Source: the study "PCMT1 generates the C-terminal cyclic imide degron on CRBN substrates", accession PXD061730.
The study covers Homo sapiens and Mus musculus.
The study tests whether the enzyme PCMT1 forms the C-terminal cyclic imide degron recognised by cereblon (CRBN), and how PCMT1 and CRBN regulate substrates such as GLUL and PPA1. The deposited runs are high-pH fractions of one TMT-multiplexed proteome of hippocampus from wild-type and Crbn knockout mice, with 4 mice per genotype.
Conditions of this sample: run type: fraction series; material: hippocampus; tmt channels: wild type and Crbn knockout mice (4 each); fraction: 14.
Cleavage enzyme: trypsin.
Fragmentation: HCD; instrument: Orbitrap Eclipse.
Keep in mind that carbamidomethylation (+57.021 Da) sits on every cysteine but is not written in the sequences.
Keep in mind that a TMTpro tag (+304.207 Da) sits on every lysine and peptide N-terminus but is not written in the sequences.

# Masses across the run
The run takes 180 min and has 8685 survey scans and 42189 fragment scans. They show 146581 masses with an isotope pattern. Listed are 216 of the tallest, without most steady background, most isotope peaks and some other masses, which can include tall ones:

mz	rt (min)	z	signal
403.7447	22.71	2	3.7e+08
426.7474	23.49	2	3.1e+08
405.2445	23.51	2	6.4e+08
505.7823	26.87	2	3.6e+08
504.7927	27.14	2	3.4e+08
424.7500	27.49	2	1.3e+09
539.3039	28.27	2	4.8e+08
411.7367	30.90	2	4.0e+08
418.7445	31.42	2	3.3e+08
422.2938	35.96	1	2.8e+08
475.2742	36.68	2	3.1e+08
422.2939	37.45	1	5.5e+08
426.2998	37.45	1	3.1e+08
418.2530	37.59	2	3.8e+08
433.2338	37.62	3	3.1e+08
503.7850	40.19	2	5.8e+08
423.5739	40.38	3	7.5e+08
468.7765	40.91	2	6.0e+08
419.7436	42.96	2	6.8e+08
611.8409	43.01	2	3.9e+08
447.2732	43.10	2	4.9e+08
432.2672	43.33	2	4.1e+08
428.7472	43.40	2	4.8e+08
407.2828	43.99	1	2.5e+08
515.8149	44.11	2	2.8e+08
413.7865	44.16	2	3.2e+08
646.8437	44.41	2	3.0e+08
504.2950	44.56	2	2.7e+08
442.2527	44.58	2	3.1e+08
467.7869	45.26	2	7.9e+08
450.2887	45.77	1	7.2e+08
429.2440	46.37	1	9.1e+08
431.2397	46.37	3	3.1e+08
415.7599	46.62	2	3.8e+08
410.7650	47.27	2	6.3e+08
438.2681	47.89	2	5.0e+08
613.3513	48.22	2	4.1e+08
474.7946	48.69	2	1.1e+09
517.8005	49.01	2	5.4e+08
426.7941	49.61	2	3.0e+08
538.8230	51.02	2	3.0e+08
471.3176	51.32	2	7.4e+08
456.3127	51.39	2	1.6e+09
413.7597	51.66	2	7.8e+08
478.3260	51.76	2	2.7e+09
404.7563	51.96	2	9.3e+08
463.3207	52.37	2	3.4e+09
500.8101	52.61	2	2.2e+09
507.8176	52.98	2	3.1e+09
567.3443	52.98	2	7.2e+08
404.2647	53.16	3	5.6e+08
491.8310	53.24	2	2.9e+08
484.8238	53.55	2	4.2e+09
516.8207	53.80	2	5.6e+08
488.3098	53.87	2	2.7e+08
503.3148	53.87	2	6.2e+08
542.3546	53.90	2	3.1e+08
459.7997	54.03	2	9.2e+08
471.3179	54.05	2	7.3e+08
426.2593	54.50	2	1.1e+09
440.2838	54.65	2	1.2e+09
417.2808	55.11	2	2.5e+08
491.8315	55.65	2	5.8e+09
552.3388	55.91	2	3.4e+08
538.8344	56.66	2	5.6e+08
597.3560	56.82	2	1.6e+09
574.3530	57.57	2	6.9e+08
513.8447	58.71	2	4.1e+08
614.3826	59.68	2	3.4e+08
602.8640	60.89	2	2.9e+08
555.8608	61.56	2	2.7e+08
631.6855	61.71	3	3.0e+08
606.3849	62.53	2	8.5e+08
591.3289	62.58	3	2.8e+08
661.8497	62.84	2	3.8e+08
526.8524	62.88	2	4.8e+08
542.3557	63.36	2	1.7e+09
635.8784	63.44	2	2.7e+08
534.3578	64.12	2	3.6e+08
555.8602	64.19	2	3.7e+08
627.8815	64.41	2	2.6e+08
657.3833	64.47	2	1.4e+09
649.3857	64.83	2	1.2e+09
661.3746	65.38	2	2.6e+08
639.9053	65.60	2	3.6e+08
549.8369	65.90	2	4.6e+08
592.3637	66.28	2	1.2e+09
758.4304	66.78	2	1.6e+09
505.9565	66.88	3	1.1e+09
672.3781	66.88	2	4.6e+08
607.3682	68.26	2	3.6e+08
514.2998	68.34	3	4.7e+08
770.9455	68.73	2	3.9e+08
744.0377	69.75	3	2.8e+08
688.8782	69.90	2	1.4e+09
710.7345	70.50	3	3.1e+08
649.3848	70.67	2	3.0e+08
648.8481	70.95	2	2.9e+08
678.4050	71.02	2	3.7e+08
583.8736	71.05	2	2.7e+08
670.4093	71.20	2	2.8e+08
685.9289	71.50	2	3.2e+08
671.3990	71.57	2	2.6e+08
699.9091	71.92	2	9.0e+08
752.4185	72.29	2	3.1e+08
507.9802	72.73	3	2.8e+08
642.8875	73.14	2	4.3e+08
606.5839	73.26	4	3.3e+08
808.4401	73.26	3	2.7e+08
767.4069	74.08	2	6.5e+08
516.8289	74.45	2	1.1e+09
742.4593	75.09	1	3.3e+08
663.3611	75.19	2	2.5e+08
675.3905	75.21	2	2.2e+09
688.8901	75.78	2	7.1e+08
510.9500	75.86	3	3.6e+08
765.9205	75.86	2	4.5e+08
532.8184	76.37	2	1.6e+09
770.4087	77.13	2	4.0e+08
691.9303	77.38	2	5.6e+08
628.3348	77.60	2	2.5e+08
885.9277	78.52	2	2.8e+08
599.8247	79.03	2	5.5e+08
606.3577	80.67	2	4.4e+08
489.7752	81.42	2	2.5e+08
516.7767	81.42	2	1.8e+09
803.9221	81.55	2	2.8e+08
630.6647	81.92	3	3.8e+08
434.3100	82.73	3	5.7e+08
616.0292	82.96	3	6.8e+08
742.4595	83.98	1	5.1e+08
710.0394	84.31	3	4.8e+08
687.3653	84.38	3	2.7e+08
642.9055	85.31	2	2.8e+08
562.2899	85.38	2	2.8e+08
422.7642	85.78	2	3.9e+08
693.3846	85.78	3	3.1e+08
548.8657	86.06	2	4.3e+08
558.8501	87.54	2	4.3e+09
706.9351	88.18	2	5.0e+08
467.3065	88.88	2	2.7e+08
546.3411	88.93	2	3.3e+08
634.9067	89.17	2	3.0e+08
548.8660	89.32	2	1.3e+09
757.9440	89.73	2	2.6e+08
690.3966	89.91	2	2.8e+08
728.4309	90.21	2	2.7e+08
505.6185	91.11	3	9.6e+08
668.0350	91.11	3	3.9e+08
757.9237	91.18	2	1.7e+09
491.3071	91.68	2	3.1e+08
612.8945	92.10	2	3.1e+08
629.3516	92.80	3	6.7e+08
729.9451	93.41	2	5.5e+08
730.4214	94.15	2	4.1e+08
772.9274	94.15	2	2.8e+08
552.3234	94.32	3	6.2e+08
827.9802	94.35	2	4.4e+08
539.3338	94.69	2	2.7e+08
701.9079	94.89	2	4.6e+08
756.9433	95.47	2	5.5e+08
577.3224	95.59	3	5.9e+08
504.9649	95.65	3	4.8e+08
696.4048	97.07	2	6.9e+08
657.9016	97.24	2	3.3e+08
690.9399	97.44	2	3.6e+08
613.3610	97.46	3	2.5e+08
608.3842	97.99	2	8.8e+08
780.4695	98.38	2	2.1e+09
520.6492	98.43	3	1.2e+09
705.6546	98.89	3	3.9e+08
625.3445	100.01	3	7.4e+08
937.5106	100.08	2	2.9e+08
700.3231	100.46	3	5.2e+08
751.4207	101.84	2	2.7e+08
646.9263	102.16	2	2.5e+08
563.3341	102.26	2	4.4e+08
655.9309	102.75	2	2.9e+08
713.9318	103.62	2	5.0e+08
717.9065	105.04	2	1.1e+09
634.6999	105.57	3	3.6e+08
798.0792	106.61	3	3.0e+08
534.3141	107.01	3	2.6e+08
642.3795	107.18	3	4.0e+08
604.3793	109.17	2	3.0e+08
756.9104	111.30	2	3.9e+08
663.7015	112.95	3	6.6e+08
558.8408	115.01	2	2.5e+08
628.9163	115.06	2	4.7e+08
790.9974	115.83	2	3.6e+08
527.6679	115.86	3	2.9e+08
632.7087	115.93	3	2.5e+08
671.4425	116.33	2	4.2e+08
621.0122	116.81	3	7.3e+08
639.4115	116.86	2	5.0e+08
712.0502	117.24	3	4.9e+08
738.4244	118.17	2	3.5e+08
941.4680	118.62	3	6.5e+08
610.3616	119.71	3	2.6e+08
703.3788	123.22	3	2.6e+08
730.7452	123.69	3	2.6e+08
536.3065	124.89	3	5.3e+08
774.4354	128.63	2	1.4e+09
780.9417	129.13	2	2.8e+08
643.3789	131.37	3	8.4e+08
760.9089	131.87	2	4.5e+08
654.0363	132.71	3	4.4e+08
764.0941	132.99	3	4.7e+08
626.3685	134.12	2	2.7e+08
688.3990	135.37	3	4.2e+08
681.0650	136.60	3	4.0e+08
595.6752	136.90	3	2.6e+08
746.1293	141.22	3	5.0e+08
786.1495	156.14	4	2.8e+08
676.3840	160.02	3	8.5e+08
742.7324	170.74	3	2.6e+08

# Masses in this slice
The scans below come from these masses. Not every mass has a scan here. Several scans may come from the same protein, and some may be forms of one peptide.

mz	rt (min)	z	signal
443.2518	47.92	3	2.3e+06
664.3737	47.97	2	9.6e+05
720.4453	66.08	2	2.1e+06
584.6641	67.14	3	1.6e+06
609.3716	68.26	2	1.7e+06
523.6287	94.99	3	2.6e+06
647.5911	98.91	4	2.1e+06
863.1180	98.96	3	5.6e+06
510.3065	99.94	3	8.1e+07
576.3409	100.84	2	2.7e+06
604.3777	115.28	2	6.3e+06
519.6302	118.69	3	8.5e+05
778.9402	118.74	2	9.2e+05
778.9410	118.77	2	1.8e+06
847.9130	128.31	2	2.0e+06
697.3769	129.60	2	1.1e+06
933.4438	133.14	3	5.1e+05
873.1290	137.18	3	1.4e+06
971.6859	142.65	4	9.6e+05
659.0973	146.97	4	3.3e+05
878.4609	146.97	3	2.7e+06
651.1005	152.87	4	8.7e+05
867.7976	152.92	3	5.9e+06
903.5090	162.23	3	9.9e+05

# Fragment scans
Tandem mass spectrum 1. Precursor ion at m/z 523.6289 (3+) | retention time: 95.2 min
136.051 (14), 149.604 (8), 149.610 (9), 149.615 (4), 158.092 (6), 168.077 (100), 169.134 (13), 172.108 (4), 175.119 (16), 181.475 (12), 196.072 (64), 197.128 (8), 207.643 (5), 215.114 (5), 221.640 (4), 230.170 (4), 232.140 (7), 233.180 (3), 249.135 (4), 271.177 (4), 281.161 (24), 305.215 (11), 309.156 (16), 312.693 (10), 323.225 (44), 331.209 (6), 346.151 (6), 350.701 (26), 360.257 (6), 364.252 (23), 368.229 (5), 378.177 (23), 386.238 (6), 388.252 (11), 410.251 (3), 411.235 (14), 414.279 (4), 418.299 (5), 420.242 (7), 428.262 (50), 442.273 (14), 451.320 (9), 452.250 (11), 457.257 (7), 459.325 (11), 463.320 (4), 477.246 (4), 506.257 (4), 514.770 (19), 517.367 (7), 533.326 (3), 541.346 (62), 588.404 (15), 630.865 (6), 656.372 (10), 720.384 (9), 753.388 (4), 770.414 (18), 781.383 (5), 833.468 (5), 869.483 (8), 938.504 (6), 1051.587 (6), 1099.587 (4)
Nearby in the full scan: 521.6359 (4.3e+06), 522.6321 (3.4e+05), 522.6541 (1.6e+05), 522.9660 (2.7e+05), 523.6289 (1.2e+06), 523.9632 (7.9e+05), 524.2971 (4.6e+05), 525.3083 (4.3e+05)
Assignments: none
Peptide: none found

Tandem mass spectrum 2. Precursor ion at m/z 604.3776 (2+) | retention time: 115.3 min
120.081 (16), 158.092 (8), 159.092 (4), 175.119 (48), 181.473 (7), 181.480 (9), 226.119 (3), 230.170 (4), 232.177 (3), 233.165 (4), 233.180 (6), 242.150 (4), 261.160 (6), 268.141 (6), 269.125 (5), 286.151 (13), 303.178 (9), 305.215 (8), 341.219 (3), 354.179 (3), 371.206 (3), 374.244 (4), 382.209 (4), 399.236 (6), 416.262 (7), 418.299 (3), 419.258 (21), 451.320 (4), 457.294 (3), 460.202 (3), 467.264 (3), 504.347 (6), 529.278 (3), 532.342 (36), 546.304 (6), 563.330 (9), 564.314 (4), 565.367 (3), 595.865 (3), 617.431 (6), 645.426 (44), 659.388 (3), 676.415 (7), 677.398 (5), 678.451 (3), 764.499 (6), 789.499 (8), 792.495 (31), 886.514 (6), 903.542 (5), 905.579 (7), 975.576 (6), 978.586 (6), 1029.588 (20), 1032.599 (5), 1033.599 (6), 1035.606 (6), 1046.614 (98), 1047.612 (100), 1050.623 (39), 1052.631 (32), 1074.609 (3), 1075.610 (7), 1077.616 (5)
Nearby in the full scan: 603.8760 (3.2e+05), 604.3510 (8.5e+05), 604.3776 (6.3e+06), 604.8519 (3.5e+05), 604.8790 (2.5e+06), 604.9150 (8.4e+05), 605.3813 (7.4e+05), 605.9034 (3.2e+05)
Assignments:
175.119: y1 +R
303.178: y2 +Q
416.262: y3 +L
563.330: y4 +F
676.415: y5 +L
789.499: y6 +L
419.258: b1 +N
532.342: b2 +L
645.426: b3 +L
792.495: b4 +F
905.579: b5 +L
158.092: y1-NH3
286.151: y2-NH3
399.236: y3-NH3
546.304: y4-NH3
659.388: y5-NH3
504.347: a2
617.431: a3
764.499: a4
595.865: precursor-NH3(2+)
374.244: int(LLF)
120.081: imm F
305.215: whole tag
Peptide: NLLFLQR (prob. 90%) or NILFLQR (prob. 5%)

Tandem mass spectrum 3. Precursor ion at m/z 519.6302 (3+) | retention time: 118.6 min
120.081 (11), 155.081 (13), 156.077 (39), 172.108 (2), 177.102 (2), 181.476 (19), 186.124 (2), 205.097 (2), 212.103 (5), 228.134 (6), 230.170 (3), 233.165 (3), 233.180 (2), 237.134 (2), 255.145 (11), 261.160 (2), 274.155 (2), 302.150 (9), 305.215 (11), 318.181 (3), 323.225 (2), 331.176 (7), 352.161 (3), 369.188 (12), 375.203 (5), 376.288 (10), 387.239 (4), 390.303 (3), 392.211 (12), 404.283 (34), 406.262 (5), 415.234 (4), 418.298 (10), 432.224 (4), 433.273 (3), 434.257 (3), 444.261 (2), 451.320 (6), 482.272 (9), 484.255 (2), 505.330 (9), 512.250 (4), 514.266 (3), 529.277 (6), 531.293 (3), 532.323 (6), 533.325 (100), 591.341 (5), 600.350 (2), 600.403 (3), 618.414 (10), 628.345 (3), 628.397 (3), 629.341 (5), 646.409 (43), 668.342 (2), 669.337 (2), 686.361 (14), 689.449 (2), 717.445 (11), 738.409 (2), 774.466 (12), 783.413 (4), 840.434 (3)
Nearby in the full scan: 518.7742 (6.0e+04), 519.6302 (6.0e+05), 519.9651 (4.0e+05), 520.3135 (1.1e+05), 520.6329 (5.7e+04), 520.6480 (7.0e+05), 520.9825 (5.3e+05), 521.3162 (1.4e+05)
Assignments:
156.077: y1 +H
255.145: y2 +V
369.188: y3 +N
482.272: y4 +I
629.341: y5 +F
686.361: y6 +G
783.413: y7 +P
392.211: y7(2+)
840.434: y8 +G
404.283: b1 +V
533.325: b2 +E
646.409: b3 +I
717.445: b4 +A
774.466: b5 +G
237.134: y2-H2O
352.161: y3-NH3
669.337: y6-NH3
628.397: b3-H2O
376.288: a1
505.330: a2
618.414: a3
689.449: a4
155.081: int(GP)
177.102: int(GF-CO)
205.097: int(GF)
212.103: int(GPG)
228.134: int(IN)
233.165: int(FI-CO)
261.160: int(FI)
302.150: int(PGF)
318.181: int(GFI)
375.203: int(FIN)
415.234: int(PGFI)
432.224: int(GFIN)
529.277: int(PGFIN)
628.345: int(PGFINV)
120.081: imm F
305.215: whole tag
Peptide: VEIAGPGFINVH (prob. 99%)

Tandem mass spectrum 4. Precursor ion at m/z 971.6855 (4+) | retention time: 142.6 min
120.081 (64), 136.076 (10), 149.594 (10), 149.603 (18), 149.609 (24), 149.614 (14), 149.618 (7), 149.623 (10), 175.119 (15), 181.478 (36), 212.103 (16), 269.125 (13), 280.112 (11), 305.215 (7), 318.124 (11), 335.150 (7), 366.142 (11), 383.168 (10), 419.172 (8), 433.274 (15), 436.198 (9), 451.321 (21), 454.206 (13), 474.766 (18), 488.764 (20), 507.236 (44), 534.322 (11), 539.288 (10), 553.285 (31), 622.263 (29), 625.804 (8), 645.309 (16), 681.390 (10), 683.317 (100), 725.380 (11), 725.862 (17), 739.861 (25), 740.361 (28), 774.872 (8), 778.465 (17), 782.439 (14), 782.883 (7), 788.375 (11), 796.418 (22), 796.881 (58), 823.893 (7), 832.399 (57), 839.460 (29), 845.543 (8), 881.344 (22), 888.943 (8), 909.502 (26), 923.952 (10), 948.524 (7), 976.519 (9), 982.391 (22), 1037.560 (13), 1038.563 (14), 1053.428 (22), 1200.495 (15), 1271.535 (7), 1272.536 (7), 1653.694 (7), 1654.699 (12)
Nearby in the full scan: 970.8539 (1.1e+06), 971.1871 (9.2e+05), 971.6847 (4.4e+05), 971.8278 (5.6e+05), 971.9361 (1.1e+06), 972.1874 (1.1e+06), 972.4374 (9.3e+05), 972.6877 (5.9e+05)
Assignments:
175.119: y1 +R
335.150: y2 +C
433.274: b1 +Q
534.322: b2 +T
681.390: b3 +F
782.439: b4 +T
839.460: b5 +G
976.519: b6 +H
488.764: b6(2+)
553.285: b7(2+) +E
318.124: y2-NH3
645.309: b9-H2O(2+)
948.524: a6
269.125: int(PNG)
120.081: imm F
305.215: whole tag
Peptide: QTFTGHESDINAICFFPNGEAICTGSDDASCR as its M+2 isotope (prob. 85%)

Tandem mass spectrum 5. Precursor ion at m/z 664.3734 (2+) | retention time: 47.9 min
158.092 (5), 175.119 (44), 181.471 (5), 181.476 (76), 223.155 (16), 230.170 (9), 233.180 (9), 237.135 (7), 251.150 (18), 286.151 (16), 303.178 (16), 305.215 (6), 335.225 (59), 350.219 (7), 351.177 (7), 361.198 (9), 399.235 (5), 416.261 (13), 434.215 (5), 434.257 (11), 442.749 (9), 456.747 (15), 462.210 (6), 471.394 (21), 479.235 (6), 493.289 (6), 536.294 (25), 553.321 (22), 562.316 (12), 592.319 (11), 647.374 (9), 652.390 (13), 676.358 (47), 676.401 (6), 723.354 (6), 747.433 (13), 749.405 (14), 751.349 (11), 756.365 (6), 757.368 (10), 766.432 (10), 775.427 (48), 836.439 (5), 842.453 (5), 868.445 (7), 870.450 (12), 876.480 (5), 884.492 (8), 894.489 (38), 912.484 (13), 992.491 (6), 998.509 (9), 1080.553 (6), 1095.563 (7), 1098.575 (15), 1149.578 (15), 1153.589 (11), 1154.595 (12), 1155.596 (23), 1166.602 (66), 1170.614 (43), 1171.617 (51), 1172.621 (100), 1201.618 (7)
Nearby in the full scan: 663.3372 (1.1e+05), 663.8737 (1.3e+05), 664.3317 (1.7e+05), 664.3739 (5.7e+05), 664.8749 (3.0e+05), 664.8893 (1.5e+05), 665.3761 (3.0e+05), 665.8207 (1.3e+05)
Assignments:
175.119: y1 +R
303.178: y2 +Q
416.261: y3 +I
553.321: y4 +H
652.390: y5 +V
766.432: y6 +N
894.489: y7 +Q
434.257: b1 +E
562.316: b2 +Q
676.358: b3 +N
775.427: b4 +V
912.484: b5 +H
456.747: b5(2+)
158.092: y1-NH3
286.151: y2-NH3
399.235: y3-NH3
536.294: y4-NH3
749.405: y6-NH3
747.433: a4
884.492: a5
350.219: int(VHI)
351.177: int(NVH)
479.235: int(QNVH)
305.215: whole tag
Peptide: EQNVHIQR (prob. 99%)

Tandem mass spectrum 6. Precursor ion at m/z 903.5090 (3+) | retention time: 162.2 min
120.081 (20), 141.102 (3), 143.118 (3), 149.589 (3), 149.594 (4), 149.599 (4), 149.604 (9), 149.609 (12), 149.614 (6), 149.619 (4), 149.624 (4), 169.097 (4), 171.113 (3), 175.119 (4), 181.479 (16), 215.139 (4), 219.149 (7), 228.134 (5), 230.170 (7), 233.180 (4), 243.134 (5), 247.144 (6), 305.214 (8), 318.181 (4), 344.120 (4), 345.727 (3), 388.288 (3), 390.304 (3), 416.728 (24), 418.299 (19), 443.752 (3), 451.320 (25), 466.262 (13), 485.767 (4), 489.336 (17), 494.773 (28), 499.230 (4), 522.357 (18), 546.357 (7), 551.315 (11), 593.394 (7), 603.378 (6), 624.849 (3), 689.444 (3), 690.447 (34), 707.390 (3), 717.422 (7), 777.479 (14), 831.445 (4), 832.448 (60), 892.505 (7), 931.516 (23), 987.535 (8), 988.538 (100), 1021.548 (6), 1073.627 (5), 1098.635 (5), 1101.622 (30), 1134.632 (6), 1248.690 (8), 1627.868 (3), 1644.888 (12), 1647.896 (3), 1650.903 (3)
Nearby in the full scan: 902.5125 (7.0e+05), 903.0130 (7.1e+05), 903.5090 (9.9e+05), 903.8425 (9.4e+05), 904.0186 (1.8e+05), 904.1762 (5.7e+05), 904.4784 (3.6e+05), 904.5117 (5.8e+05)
Assignments:
451.320: y1 +K
522.357: y2 +A
593.394: y3 +A
690.447: y4 +P
345.727: y4(2+)
777.479: y5 +S
892.505: y6 +D
1021.548: y7 +E
1134.632: y8 +L
418.299: b1 +L
489.336: b2 +A
546.357: b3 +G
603.378: b4 +G
717.422: b5 +N
832.448: b6 +D
931.516: b7 +V
988.538: b8 +G
1101.622: b9 +I
1248.690: b10 +F
390.304: a1
1073.627: a9
141.102: int(PA-CO)
143.118: int(GI-CO)
169.097: int(PA)
171.113: int(GI)
215.139: int(LE-CO)
219.149: int(FV-CO)
228.134: int(VAG)
243.134: int(LE)
247.144: int(FV)
318.181: int(GIF)
344.120: int(GGND)
120.081: imm F
305.214: whole tag
Peptide: LAGGNDVGIFVAGVLEDSPAAK (prob. 99%)

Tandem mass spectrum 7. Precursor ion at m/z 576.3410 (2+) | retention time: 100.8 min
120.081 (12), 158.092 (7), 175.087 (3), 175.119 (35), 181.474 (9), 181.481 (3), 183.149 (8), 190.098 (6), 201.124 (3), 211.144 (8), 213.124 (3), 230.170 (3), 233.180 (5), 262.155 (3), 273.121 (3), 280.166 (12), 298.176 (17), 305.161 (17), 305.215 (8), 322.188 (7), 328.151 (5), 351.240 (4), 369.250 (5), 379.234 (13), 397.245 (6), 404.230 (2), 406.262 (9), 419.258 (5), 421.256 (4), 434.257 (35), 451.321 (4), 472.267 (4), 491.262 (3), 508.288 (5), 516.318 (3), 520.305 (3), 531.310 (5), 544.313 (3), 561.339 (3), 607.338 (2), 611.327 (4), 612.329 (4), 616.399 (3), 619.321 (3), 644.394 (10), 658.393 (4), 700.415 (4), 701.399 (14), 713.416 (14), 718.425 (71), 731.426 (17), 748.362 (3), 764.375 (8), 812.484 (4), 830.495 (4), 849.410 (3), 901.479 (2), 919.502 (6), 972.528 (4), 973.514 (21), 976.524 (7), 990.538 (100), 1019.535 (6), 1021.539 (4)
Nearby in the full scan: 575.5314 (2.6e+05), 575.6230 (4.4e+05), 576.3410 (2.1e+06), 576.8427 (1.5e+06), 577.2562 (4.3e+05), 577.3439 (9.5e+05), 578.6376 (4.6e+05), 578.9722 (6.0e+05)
Assignments:
175.119: y1 +R
322.188: y2 +F
421.256: y3 +V
508.288: y4 +S
718.425: y6 +PL
434.257: b1 +E
531.310: b2 +P
644.394: b3 +L
731.426: b4 +S
830.495: b5 +V
158.092: y1-NH3
305.161: y2-NH3
404.230: y3-NH3
491.262: y4-NH3
700.415: y6-H2O
701.399: y6-NH3
713.416: b4-H2O
812.484: b5-H2O
406.262: a1
616.399: a3
183.149: int(PL-CO)
201.124: int(LS)
211.144: int(PL)
280.166: int(PLS-H2O)
298.176: int(PLS)
397.245: int(PLSV)
544.313: int(PLSVF)
120.081: imm F
305.215: whole tag
Peptide: EPLSVFR (prob. 99%)

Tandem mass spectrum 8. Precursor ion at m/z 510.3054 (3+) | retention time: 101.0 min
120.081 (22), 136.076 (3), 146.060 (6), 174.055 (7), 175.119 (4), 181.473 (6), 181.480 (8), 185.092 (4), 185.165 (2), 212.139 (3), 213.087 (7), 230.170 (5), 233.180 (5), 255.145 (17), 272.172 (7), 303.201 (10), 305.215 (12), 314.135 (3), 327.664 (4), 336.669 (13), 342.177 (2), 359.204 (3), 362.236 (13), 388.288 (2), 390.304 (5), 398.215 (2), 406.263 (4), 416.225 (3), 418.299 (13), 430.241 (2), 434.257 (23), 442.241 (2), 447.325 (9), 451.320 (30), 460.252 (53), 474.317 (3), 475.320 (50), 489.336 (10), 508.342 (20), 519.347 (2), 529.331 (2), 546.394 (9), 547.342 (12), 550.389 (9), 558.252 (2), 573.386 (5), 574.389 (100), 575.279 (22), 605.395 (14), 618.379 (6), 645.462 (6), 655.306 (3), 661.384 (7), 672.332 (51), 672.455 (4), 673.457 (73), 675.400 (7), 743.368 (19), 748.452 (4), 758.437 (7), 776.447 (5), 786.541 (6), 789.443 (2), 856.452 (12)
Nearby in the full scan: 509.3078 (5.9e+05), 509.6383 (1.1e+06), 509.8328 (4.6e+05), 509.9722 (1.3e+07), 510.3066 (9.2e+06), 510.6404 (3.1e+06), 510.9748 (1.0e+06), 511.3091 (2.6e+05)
Assignments:
175.119: y1 +R
272.172: y2 +P
359.204: y3 +S
460.252: y4 +T
575.279: y5 +D
672.332: y6 +P
336.669: y6(2+)
743.368: y7 +A
856.452: y8 +I
362.236: b1 +G
475.320: b2 +L
574.389: b3 +V
673.457: b4 +V
786.541: b5 +I
255.145: y2-NH3
342.177: y3-NH3
442.241: y4-H2O
558.252: y5-NH3
655.306: y6-NH3
327.664: y6-H2O(2+)
447.325: a2
546.394: a3
645.462: a4
185.092: int(SP)
213.087: int(PD)
314.135: int(PDT)
305.215: whole tag
Peptide: GLVVIAPDTSPR (prob. 99%)

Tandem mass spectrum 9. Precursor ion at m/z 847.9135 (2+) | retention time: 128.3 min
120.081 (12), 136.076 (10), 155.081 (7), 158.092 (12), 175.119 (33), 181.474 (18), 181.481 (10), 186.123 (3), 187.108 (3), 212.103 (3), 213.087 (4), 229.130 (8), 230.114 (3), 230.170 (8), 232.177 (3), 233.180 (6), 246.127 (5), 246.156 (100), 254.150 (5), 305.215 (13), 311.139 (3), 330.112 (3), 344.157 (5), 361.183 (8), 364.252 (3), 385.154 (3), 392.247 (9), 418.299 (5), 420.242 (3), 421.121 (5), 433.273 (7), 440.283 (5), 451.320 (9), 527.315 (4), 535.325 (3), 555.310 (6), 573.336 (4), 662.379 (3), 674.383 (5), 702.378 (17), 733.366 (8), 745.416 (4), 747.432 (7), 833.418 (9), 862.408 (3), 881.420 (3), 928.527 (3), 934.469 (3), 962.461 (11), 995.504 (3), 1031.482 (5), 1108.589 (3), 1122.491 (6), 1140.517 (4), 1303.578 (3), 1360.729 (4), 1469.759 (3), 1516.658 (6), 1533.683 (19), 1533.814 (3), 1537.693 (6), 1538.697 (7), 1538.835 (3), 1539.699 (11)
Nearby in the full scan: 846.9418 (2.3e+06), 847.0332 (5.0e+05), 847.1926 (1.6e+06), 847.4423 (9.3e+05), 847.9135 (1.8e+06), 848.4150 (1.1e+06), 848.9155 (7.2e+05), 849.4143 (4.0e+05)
Assignments:
175.119: y1 +R
246.156: y2 +A
361.183: y3 +D
573.336: y5 +LV
733.366: y6 +C
862.408: y7 +E
1140.517: y9 +FM
1303.578: y10 +Y
392.247: b1 +S
555.310: b2 +Y
702.378: b3 +F
833.418: b4 +M
962.461: b5 +E
1122.491: b6 +C
158.092: y1-NH3
229.130: y2-NH3
344.157: y3-NH3
364.252: a1
527.315: a2
674.383: a3
934.469: a5
311.139: int(YF)
421.121: int(MEC)
120.081: imm F
136.076: imm Y
305.215: whole tag
Peptide: SYFMECLVDAR (prob. 99%)

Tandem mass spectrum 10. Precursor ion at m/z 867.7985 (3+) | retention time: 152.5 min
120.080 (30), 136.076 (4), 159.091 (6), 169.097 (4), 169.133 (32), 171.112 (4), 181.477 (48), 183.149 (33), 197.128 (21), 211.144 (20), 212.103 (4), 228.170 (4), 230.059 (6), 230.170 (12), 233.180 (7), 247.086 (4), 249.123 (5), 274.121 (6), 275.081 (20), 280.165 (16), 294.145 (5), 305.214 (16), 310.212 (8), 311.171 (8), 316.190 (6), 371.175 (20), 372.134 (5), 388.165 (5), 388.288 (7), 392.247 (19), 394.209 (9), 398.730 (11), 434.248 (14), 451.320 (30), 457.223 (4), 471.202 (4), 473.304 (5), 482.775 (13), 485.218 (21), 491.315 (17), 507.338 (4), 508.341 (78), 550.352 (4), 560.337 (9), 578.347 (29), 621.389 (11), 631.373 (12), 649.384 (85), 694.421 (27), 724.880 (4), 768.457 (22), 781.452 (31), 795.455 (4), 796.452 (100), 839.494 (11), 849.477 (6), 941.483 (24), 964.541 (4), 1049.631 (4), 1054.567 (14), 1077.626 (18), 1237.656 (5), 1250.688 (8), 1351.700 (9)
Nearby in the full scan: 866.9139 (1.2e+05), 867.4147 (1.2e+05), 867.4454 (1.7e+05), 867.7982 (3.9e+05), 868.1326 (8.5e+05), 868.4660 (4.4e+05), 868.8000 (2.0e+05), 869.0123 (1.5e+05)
Assignments:
451.320: y1 +K
508.341: y2 +G
694.421: y3 +W
781.452: y4 +S
941.483: y5 +C
1054.567: y6 +L
1250.688: y8 +PV
392.247: b1 +S
491.315: b2 +V
578.347: b3 +S
649.384: b4 +A
796.452: b5 +F
964.541: b7 +AP
1077.626: b8 +I
1237.656: b9 +C
1351.700: b10 +N
473.304: b2-H2O
560.337: b3-H2O
631.373: b4-H2O
849.477: b6-H2O
550.352: a3
621.389: a4
768.457: a5
1049.631: a8
169.097: int(AP)
169.133: int(PV-CO)
183.149: int(PI-CO)
197.128: int(PV)
211.144: int(PI)
212.103: int(NP)
247.086: int(CN-CO)
274.121: int(IC)
275.081: int(CN)
310.212: int(PVL)
311.171: int(NPV)
371.175: int(PIC)
372.134: int(CNP)
388.165: int(ICN)
471.202: int(CNPV)
485.218: int(PICN)
120.080: imm F
159.091: imm W
305.214: whole tag
Peptide: SVSAFAPICNPVLCSWGK (prob. 99%)

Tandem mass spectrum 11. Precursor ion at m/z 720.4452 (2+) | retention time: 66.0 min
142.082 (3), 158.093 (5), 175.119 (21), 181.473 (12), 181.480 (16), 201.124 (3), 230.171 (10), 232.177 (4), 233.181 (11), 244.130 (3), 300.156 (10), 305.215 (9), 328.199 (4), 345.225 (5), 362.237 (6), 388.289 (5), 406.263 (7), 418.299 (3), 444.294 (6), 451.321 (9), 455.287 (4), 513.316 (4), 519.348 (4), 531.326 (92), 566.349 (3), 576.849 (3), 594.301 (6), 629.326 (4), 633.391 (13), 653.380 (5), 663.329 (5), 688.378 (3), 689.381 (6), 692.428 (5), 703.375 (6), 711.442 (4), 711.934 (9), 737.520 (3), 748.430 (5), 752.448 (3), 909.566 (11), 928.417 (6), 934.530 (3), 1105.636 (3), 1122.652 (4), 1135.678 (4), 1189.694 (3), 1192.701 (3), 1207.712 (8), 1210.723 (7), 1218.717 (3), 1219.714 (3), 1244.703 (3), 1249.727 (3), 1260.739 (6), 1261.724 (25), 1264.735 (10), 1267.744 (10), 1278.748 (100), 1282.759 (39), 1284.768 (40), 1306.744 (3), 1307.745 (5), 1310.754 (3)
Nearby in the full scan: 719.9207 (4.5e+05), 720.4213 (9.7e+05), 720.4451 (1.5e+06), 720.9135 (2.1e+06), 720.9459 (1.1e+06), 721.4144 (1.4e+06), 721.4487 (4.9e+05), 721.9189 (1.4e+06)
Assignments:
175.119: y1 +R
345.225: y3 +GL
444.294: y4 +V
531.326: y5 +S
703.375: y7 +GD
737.520: b1 +K
909.566: b3 +GD
576.849: b6(2+) +SVG
633.391: b7(2+) +L
158.093: y1-NH3
328.199: y3-NH3
513.316: y5-H2O
629.326: y6-NH3
711.442: precursor-H2O(2+)
711.934: precursor-NH3(2+)
244.130: int(SVG)
305.215: whole tag
Peptide: KGDSVGLR (prob. 99%)

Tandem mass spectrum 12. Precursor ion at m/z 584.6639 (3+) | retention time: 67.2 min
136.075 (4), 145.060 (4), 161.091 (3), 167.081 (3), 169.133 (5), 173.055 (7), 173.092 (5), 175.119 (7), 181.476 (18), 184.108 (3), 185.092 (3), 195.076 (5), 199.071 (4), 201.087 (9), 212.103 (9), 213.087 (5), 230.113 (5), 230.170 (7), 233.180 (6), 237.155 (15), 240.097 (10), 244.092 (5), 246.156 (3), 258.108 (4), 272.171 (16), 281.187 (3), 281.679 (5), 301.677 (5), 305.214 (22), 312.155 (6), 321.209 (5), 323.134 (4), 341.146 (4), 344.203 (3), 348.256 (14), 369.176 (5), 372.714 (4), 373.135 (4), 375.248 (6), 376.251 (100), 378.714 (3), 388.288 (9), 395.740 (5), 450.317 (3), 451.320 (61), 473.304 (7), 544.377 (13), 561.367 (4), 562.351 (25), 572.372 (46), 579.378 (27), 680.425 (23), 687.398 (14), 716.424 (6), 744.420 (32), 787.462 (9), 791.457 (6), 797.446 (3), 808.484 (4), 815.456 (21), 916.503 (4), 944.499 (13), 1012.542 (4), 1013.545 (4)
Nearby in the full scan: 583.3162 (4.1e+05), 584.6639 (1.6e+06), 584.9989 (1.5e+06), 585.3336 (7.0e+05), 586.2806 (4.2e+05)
Assignments:
451.320: y1 +K
579.378: y2 +Q
680.425: y3 +T
808.484: y4 +Q
376.251: b1 +A
473.304: b2 +P
572.372: b3 +V
687.398: b4 +N(+0.98)
744.420: b5 +G
815.456: b6 +A
944.499: b7 +E
561.367: y2-H2O
562.351: y2-NH3
281.679: y2-NH3(2+)
791.457: y4-NH3
395.740: y4-H2O(2+)
797.446: b6-H2O
348.256: a1
544.377: a3
716.424: a5
787.462: a6
916.503: a7
145.060: int(N(+0.98)G-CO)
173.055: int(N(+0.98)G)
173.092: int(AE-CO)
201.087: int(AE)
212.103: int(QT-H2O)
230.113: int(QT)
240.097: int(EQ-H2O)
244.092: int(N(+0.98)GA)
258.108: int(EQ)
312.155: int(PVN(+0.98))
369.176: int(PVN(+0.98)G)
373.135: int(N(+0.98)GAE)
305.214: whole tag
Peptide: APVN(+0.98)GAEQTQK (prob. 99%)

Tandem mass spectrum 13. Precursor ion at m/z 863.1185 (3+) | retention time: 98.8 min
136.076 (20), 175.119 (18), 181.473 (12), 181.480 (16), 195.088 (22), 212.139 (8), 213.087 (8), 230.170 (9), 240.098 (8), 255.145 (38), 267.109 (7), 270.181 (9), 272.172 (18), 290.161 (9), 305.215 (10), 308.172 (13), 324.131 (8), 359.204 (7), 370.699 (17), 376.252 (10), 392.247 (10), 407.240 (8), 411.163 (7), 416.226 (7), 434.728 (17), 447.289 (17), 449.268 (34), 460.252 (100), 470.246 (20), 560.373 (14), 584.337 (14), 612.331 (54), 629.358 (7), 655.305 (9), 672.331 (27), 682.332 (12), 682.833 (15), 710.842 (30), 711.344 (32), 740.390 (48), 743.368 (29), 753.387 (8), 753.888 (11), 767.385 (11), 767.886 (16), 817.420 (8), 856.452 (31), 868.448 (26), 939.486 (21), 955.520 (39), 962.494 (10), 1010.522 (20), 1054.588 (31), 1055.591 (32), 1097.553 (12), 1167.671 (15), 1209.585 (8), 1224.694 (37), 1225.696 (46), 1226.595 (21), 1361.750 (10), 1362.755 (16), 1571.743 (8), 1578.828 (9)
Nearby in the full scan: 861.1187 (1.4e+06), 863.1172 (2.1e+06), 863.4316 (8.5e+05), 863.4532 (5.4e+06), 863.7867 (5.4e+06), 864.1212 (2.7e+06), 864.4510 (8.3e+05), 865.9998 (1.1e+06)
Compared with scan 8, the neutral mass is about 1058.44 Da heavier. Recurring here: scan 8's y1, y2, y3, y4, y6, y7 and y8.
Assignments:
175.119: y1 +R
272.172: y2 +P
359.204: y3 +S
460.252: y4 +T
672.331: y6 +PD
743.368: y7 +A
856.452: y8 +I
955.520: y9 +V
1054.588: y10 +V
1167.671: y11 +L
584.337: y11(2+)
1224.694: y12 +G
1361.750: y13 +H
392.247: b1 +S
449.268: b2 +G
612.331: b3 +Y
740.390: b4 +Q
868.448: b5 +Q
939.486: b6 +A
1010.522: b7 +A
1097.553: b8 +S
1226.595: b9 +E
682.332: b10(2+) +H
710.842: b11(2+) +G
767.385: b12(2+) +L
255.145: y2-NH3
655.305: y6-NH3
195.088: int(HG)
213.087: int(PD)
267.109: int(EH)
270.181: int(GLV)
308.172: int(HGL)
324.131: int(EHG)
407.240: int(HGLV)
411.163: int(SEHG)
136.076: imm Y
305.215: whole tag
682.833: b10(2+) iso1
711.344: b11(2+) iso1
767.886: b12(2+) iso1
1055.591: y10 iso1
1225.696: y12 iso1
1362.755: y13 iso1
Peptide: SGYQQAASEHGLVVIAPDTSPR (prob. 99%)

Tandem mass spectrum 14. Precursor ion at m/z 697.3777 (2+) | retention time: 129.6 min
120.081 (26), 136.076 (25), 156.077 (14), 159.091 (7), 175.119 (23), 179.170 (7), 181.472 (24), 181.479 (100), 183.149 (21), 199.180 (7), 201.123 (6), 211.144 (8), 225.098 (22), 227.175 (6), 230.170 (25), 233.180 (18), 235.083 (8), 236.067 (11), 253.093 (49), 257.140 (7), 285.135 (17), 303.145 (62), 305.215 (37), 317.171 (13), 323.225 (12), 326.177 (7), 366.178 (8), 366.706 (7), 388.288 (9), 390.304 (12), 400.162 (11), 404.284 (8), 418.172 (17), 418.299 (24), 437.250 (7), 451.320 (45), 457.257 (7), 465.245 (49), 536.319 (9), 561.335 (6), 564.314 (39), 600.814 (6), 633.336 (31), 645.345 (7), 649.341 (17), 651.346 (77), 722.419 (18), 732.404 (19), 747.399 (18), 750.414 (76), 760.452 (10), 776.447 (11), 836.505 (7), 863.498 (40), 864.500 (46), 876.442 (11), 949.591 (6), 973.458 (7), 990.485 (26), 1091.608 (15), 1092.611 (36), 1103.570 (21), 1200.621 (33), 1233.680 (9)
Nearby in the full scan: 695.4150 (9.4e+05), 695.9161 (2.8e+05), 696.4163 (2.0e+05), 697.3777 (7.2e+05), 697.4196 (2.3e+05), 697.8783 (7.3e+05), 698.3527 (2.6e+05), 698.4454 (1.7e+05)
Assignments:
303.145: y2 +HF
418.172: y3 +D
465.245: b1 +C
564.314: b2 +V
651.346: b3 +S
750.414: b4 +V
863.498: b5 +L
1091.608: b7 +ID
285.135: y2-H2O
400.162: y3-H2O
633.336: b3-H2O
732.404: b4-H2O
437.250: a1
536.319: a2
722.419: a4
366.178: int(IDH)
120.081: imm F
305.215: whole tag
Peptide: CVSVLIDHF (prob. 99%)

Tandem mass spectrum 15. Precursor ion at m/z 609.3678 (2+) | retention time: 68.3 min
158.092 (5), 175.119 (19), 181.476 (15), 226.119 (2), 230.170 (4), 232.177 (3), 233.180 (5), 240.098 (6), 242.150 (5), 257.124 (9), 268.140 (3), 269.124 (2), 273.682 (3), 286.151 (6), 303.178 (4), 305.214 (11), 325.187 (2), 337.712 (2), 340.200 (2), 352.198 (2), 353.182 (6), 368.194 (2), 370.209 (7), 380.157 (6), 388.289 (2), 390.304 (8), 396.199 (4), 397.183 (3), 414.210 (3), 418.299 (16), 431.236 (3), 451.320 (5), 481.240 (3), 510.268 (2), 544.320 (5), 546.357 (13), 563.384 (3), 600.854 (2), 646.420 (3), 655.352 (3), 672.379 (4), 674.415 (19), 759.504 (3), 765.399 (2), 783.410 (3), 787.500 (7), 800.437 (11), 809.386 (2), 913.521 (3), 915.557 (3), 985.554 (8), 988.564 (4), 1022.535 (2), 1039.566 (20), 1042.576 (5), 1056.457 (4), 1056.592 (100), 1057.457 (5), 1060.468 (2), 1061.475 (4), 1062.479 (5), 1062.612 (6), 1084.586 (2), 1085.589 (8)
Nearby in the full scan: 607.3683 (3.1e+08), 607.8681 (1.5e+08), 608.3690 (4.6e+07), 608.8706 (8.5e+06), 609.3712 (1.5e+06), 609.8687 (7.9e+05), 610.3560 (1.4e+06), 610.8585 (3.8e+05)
Assignments:
175.119: y1 +R
303.178: y2 +Q
431.236: y3 +Q
544.320: y4 +L
672.379: y5 +Q
800.437: y6 +Q
418.299: b1 +I
546.357: b2 +Q
674.415: b3 +Q
787.500: b4 +L
915.557: b5 +Q
158.092: y1-NH3
286.151: y2-NH3
414.210: y3-NH3
655.352: y5-NH3
783.410: y6-NH3
390.304: a1
646.420: a3
759.504: a4
600.854: precursor-NH3(2+)
370.209: int(QQL)
305.214: whole tag
Peptide: IQQLQQR (prob. 85%) or LQQLQQR (prob. 15%)

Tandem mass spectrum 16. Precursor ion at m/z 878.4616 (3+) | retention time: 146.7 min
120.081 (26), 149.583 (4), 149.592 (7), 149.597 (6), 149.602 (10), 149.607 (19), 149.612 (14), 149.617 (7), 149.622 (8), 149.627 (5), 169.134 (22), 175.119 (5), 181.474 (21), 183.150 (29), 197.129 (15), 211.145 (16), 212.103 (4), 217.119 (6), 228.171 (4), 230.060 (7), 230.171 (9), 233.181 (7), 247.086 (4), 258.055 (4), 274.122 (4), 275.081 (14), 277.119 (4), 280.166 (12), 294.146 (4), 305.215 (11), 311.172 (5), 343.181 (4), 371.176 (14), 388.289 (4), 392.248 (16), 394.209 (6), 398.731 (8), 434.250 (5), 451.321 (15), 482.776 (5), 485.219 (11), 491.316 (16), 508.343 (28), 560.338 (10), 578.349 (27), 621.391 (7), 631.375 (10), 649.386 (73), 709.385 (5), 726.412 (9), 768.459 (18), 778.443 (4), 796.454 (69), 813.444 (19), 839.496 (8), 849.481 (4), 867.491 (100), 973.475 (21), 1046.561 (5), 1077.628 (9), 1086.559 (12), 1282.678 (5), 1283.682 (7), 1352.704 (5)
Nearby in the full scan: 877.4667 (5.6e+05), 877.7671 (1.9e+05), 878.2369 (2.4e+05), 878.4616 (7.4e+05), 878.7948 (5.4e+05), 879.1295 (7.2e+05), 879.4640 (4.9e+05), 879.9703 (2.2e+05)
Against scan 10, this peptide measures about 31.99 Da heavier. The peaks in common include scan 10's b1, b2, b3, b4, b5, b8, y1 and y2. Shifted by that mass: scan 10's y3 to 726.412, y4 to 813.444, y5 to 973.475, y6 to 1086.559, y8 to 1282.678.
Assignments:
451.321: y1 +K
508.343: y2 +G
726.412: y3 +W(+31.99)
813.444: y4 +S
973.475: y5 +C
1086.559: y6 +L
1282.678: y8 +PV
392.248: b1 +S
491.316: b2 +V
578.349: b3 +S
649.386: b4 +A
796.454: b5 +F
867.491: b6 +A
1077.628: b8 +PI
709.385: y3-NH3
560.338: b3-H2O
631.375: b4-H2O
778.443: b5-H2O
849.481: b6-H2O
621.391: a4
768.459: a5
839.496: a6
169.134: int(PV-CO)
183.150: int(PI-CO)
197.129: int(PV)
211.145: int(PI)
212.103: int(NP)
247.086: int(CN-CO)
274.122: int(IC)
275.081: int(CN)
311.172: int(NPV)
371.176: int(PIC)
485.219: int(PICN)
120.081: imm F
305.215: whole tag
1283.682: y8 iso1
Peptide: SVSAFAPICNPVLCSW(+31.99)GK (prob. 90%)

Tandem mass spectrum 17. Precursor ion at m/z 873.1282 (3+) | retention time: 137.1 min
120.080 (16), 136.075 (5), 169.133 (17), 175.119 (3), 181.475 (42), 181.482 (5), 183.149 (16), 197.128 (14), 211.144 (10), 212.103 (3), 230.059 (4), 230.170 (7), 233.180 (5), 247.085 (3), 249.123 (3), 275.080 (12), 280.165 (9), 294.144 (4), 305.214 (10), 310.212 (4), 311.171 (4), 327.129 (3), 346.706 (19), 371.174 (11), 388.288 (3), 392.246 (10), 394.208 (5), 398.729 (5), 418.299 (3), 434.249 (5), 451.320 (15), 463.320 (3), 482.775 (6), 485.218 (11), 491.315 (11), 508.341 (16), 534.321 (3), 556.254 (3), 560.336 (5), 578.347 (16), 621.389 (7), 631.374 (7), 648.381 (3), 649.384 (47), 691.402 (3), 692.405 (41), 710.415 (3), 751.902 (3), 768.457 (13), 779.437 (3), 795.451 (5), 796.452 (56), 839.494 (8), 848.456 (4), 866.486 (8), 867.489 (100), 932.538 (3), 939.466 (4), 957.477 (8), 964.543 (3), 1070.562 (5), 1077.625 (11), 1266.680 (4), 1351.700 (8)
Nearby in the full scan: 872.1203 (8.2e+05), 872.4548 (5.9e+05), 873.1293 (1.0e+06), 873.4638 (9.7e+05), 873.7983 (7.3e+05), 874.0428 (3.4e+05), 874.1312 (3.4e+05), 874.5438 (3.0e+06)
Compared with scan 10, the neutral mass is about 15.99 Da heavier. Shared peaks include scan 10's b3, b4, b5, b7, b8, b10, y1 and y2. Moved by the same mass: scan 10's y3 to 710.415, y5 to 957.477, y6 to 1070.562, y8 to 1266.680.
Assignments:
451.320: y1 +K
508.341: y2 +G
710.415: y3 +W(+15.99)
957.477: y5 +CS
1070.562: y6 +L
1266.680: y8 +PV
392.246: b1 +S
491.315: b2 +V
578.347: b3 +S
649.384: b4 +A
796.452: b5 +F
867.489: b6 +A
964.543: b7 +P
1077.625: b8 +I
1351.700: b10 +CN
692.405: y3-H2O
779.437: y4-H2O
939.466: y5-H2O
560.336: b3-H2O
631.374: b4-H2O
463.320: a2
621.389: a4
768.457: a5
839.494: a6
169.133: int(PV-CO)
183.149: int(PI-CO)
197.128: int(PV)
211.144: int(PI)
212.103: int(NP)
247.085: int(CN-CO)
275.080: int(CN)
310.212: int(PVL)
311.171: int(NPV)
371.174: int(PIC)
485.218: int(PICN)
120.080: imm F
305.214: whole tag
Peptide: SVSAFAPICNPVLCSW(+15.99)GK (prob. 90%)

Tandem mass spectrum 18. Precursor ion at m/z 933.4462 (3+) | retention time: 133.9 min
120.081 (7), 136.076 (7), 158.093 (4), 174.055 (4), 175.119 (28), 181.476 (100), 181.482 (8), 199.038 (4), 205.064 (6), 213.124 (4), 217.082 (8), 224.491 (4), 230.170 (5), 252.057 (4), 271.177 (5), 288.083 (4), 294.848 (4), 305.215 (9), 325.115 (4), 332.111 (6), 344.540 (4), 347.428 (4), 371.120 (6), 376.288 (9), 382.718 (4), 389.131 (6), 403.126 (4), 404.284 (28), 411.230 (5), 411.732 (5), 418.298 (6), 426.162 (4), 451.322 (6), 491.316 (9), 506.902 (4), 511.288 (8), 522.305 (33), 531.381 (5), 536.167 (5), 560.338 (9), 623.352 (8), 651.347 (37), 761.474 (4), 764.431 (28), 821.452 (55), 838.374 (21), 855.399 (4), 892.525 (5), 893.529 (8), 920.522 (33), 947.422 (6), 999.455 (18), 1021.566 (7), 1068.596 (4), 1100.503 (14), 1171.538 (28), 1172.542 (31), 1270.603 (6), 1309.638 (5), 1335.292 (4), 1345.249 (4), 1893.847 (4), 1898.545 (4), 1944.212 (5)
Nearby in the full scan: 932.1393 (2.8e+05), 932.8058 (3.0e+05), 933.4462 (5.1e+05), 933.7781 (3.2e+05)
Assignments: none
Peptide: no confident match

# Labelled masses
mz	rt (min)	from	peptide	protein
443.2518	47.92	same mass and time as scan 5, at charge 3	EQNVHIQR	Ppfia2
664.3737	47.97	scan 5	EQNVHIQR	Ppfia2
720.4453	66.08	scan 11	KGDSVGLR	Tjp1 (or a close relative)
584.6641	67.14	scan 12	APVN(+0.98)GAEQTQK	Tjp1
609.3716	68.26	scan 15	IQQLQQR	Rgl3 (or a close relative)
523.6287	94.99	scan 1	not assigned	-
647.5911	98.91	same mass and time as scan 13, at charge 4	SGYQQAASEHGLVVIAPDTSPR	Esd
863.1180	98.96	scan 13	SGYQQAASEHGLVVIAPDTSPR	Esd
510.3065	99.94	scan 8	GLVVIAPDTSPR	Esd
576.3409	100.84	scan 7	EPLSVFR	Rgl3
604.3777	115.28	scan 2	NLLFLQR	Ccdc92
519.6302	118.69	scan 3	VEIAGPGFINVH	Rars1
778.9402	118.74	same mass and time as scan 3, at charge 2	VEIAGPGFINVH	Rars1
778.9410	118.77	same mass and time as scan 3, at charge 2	VEIAGPGFINVH	Rars1
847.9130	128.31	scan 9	SYFMECLVDAR	Ppfia2 (or a close relative)
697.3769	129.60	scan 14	CVSVLIDHF	Tjp1
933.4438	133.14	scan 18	not assigned	-
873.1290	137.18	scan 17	SVSAFAPICNPVLCSW(+15.99)GK	Esd
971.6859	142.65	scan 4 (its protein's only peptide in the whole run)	QTFTGHESDINAICFFPNGEAICTGSDDASCR as its M+2 isotope	Gnb3 (rests on one peptide)
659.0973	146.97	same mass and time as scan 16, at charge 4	SVSAFAPICNPVLCSW(+31.99)GK	Esd
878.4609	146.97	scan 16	SVSAFAPICNPVLCSW(+31.99)GK	Esd
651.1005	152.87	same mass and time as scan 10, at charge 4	SVSAFAPICNPVLCSWGK	Esd
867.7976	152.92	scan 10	SVSAFAPICNPVLCSWGK	Esd
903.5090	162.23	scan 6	LAGGNDVGIFVAGVLEDSPAAK	Tjp1

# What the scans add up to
- Scans 5 and 9: 2 peptides of Liprin-alpha-2 (Ppfia2, Q8BSS9). These scans cover residues 221-228 and 1039-1049 of its 1257 residues. 1 of the peptides could also come from a close relative.
- Scans 6, 11, 12 and 14: 4 peptides of Tight junction protein 1 (Tjp1, P39447). These scans cover residues 429-458, 1505-1515 and 1737-1745 of its 1745 residues. 1 of the peptides could also come from a close relative.
- Scans 7 and 15: 2 peptides of Ral guanine nucleotide dissociation stimulator-like 3 (Rgl3, Q3UYI5). These scans cover residues 369-375 and 460-466 of its 709 residues. 1 of the peptides could also come from a close relative.
- Scans 8, 10, 13, 16 and 17: 3 peptides of S-formylglutathione hydrolase (Esd, Q9R0P3). These scans cover residues 65-86 and 168-185 of its 282 residues.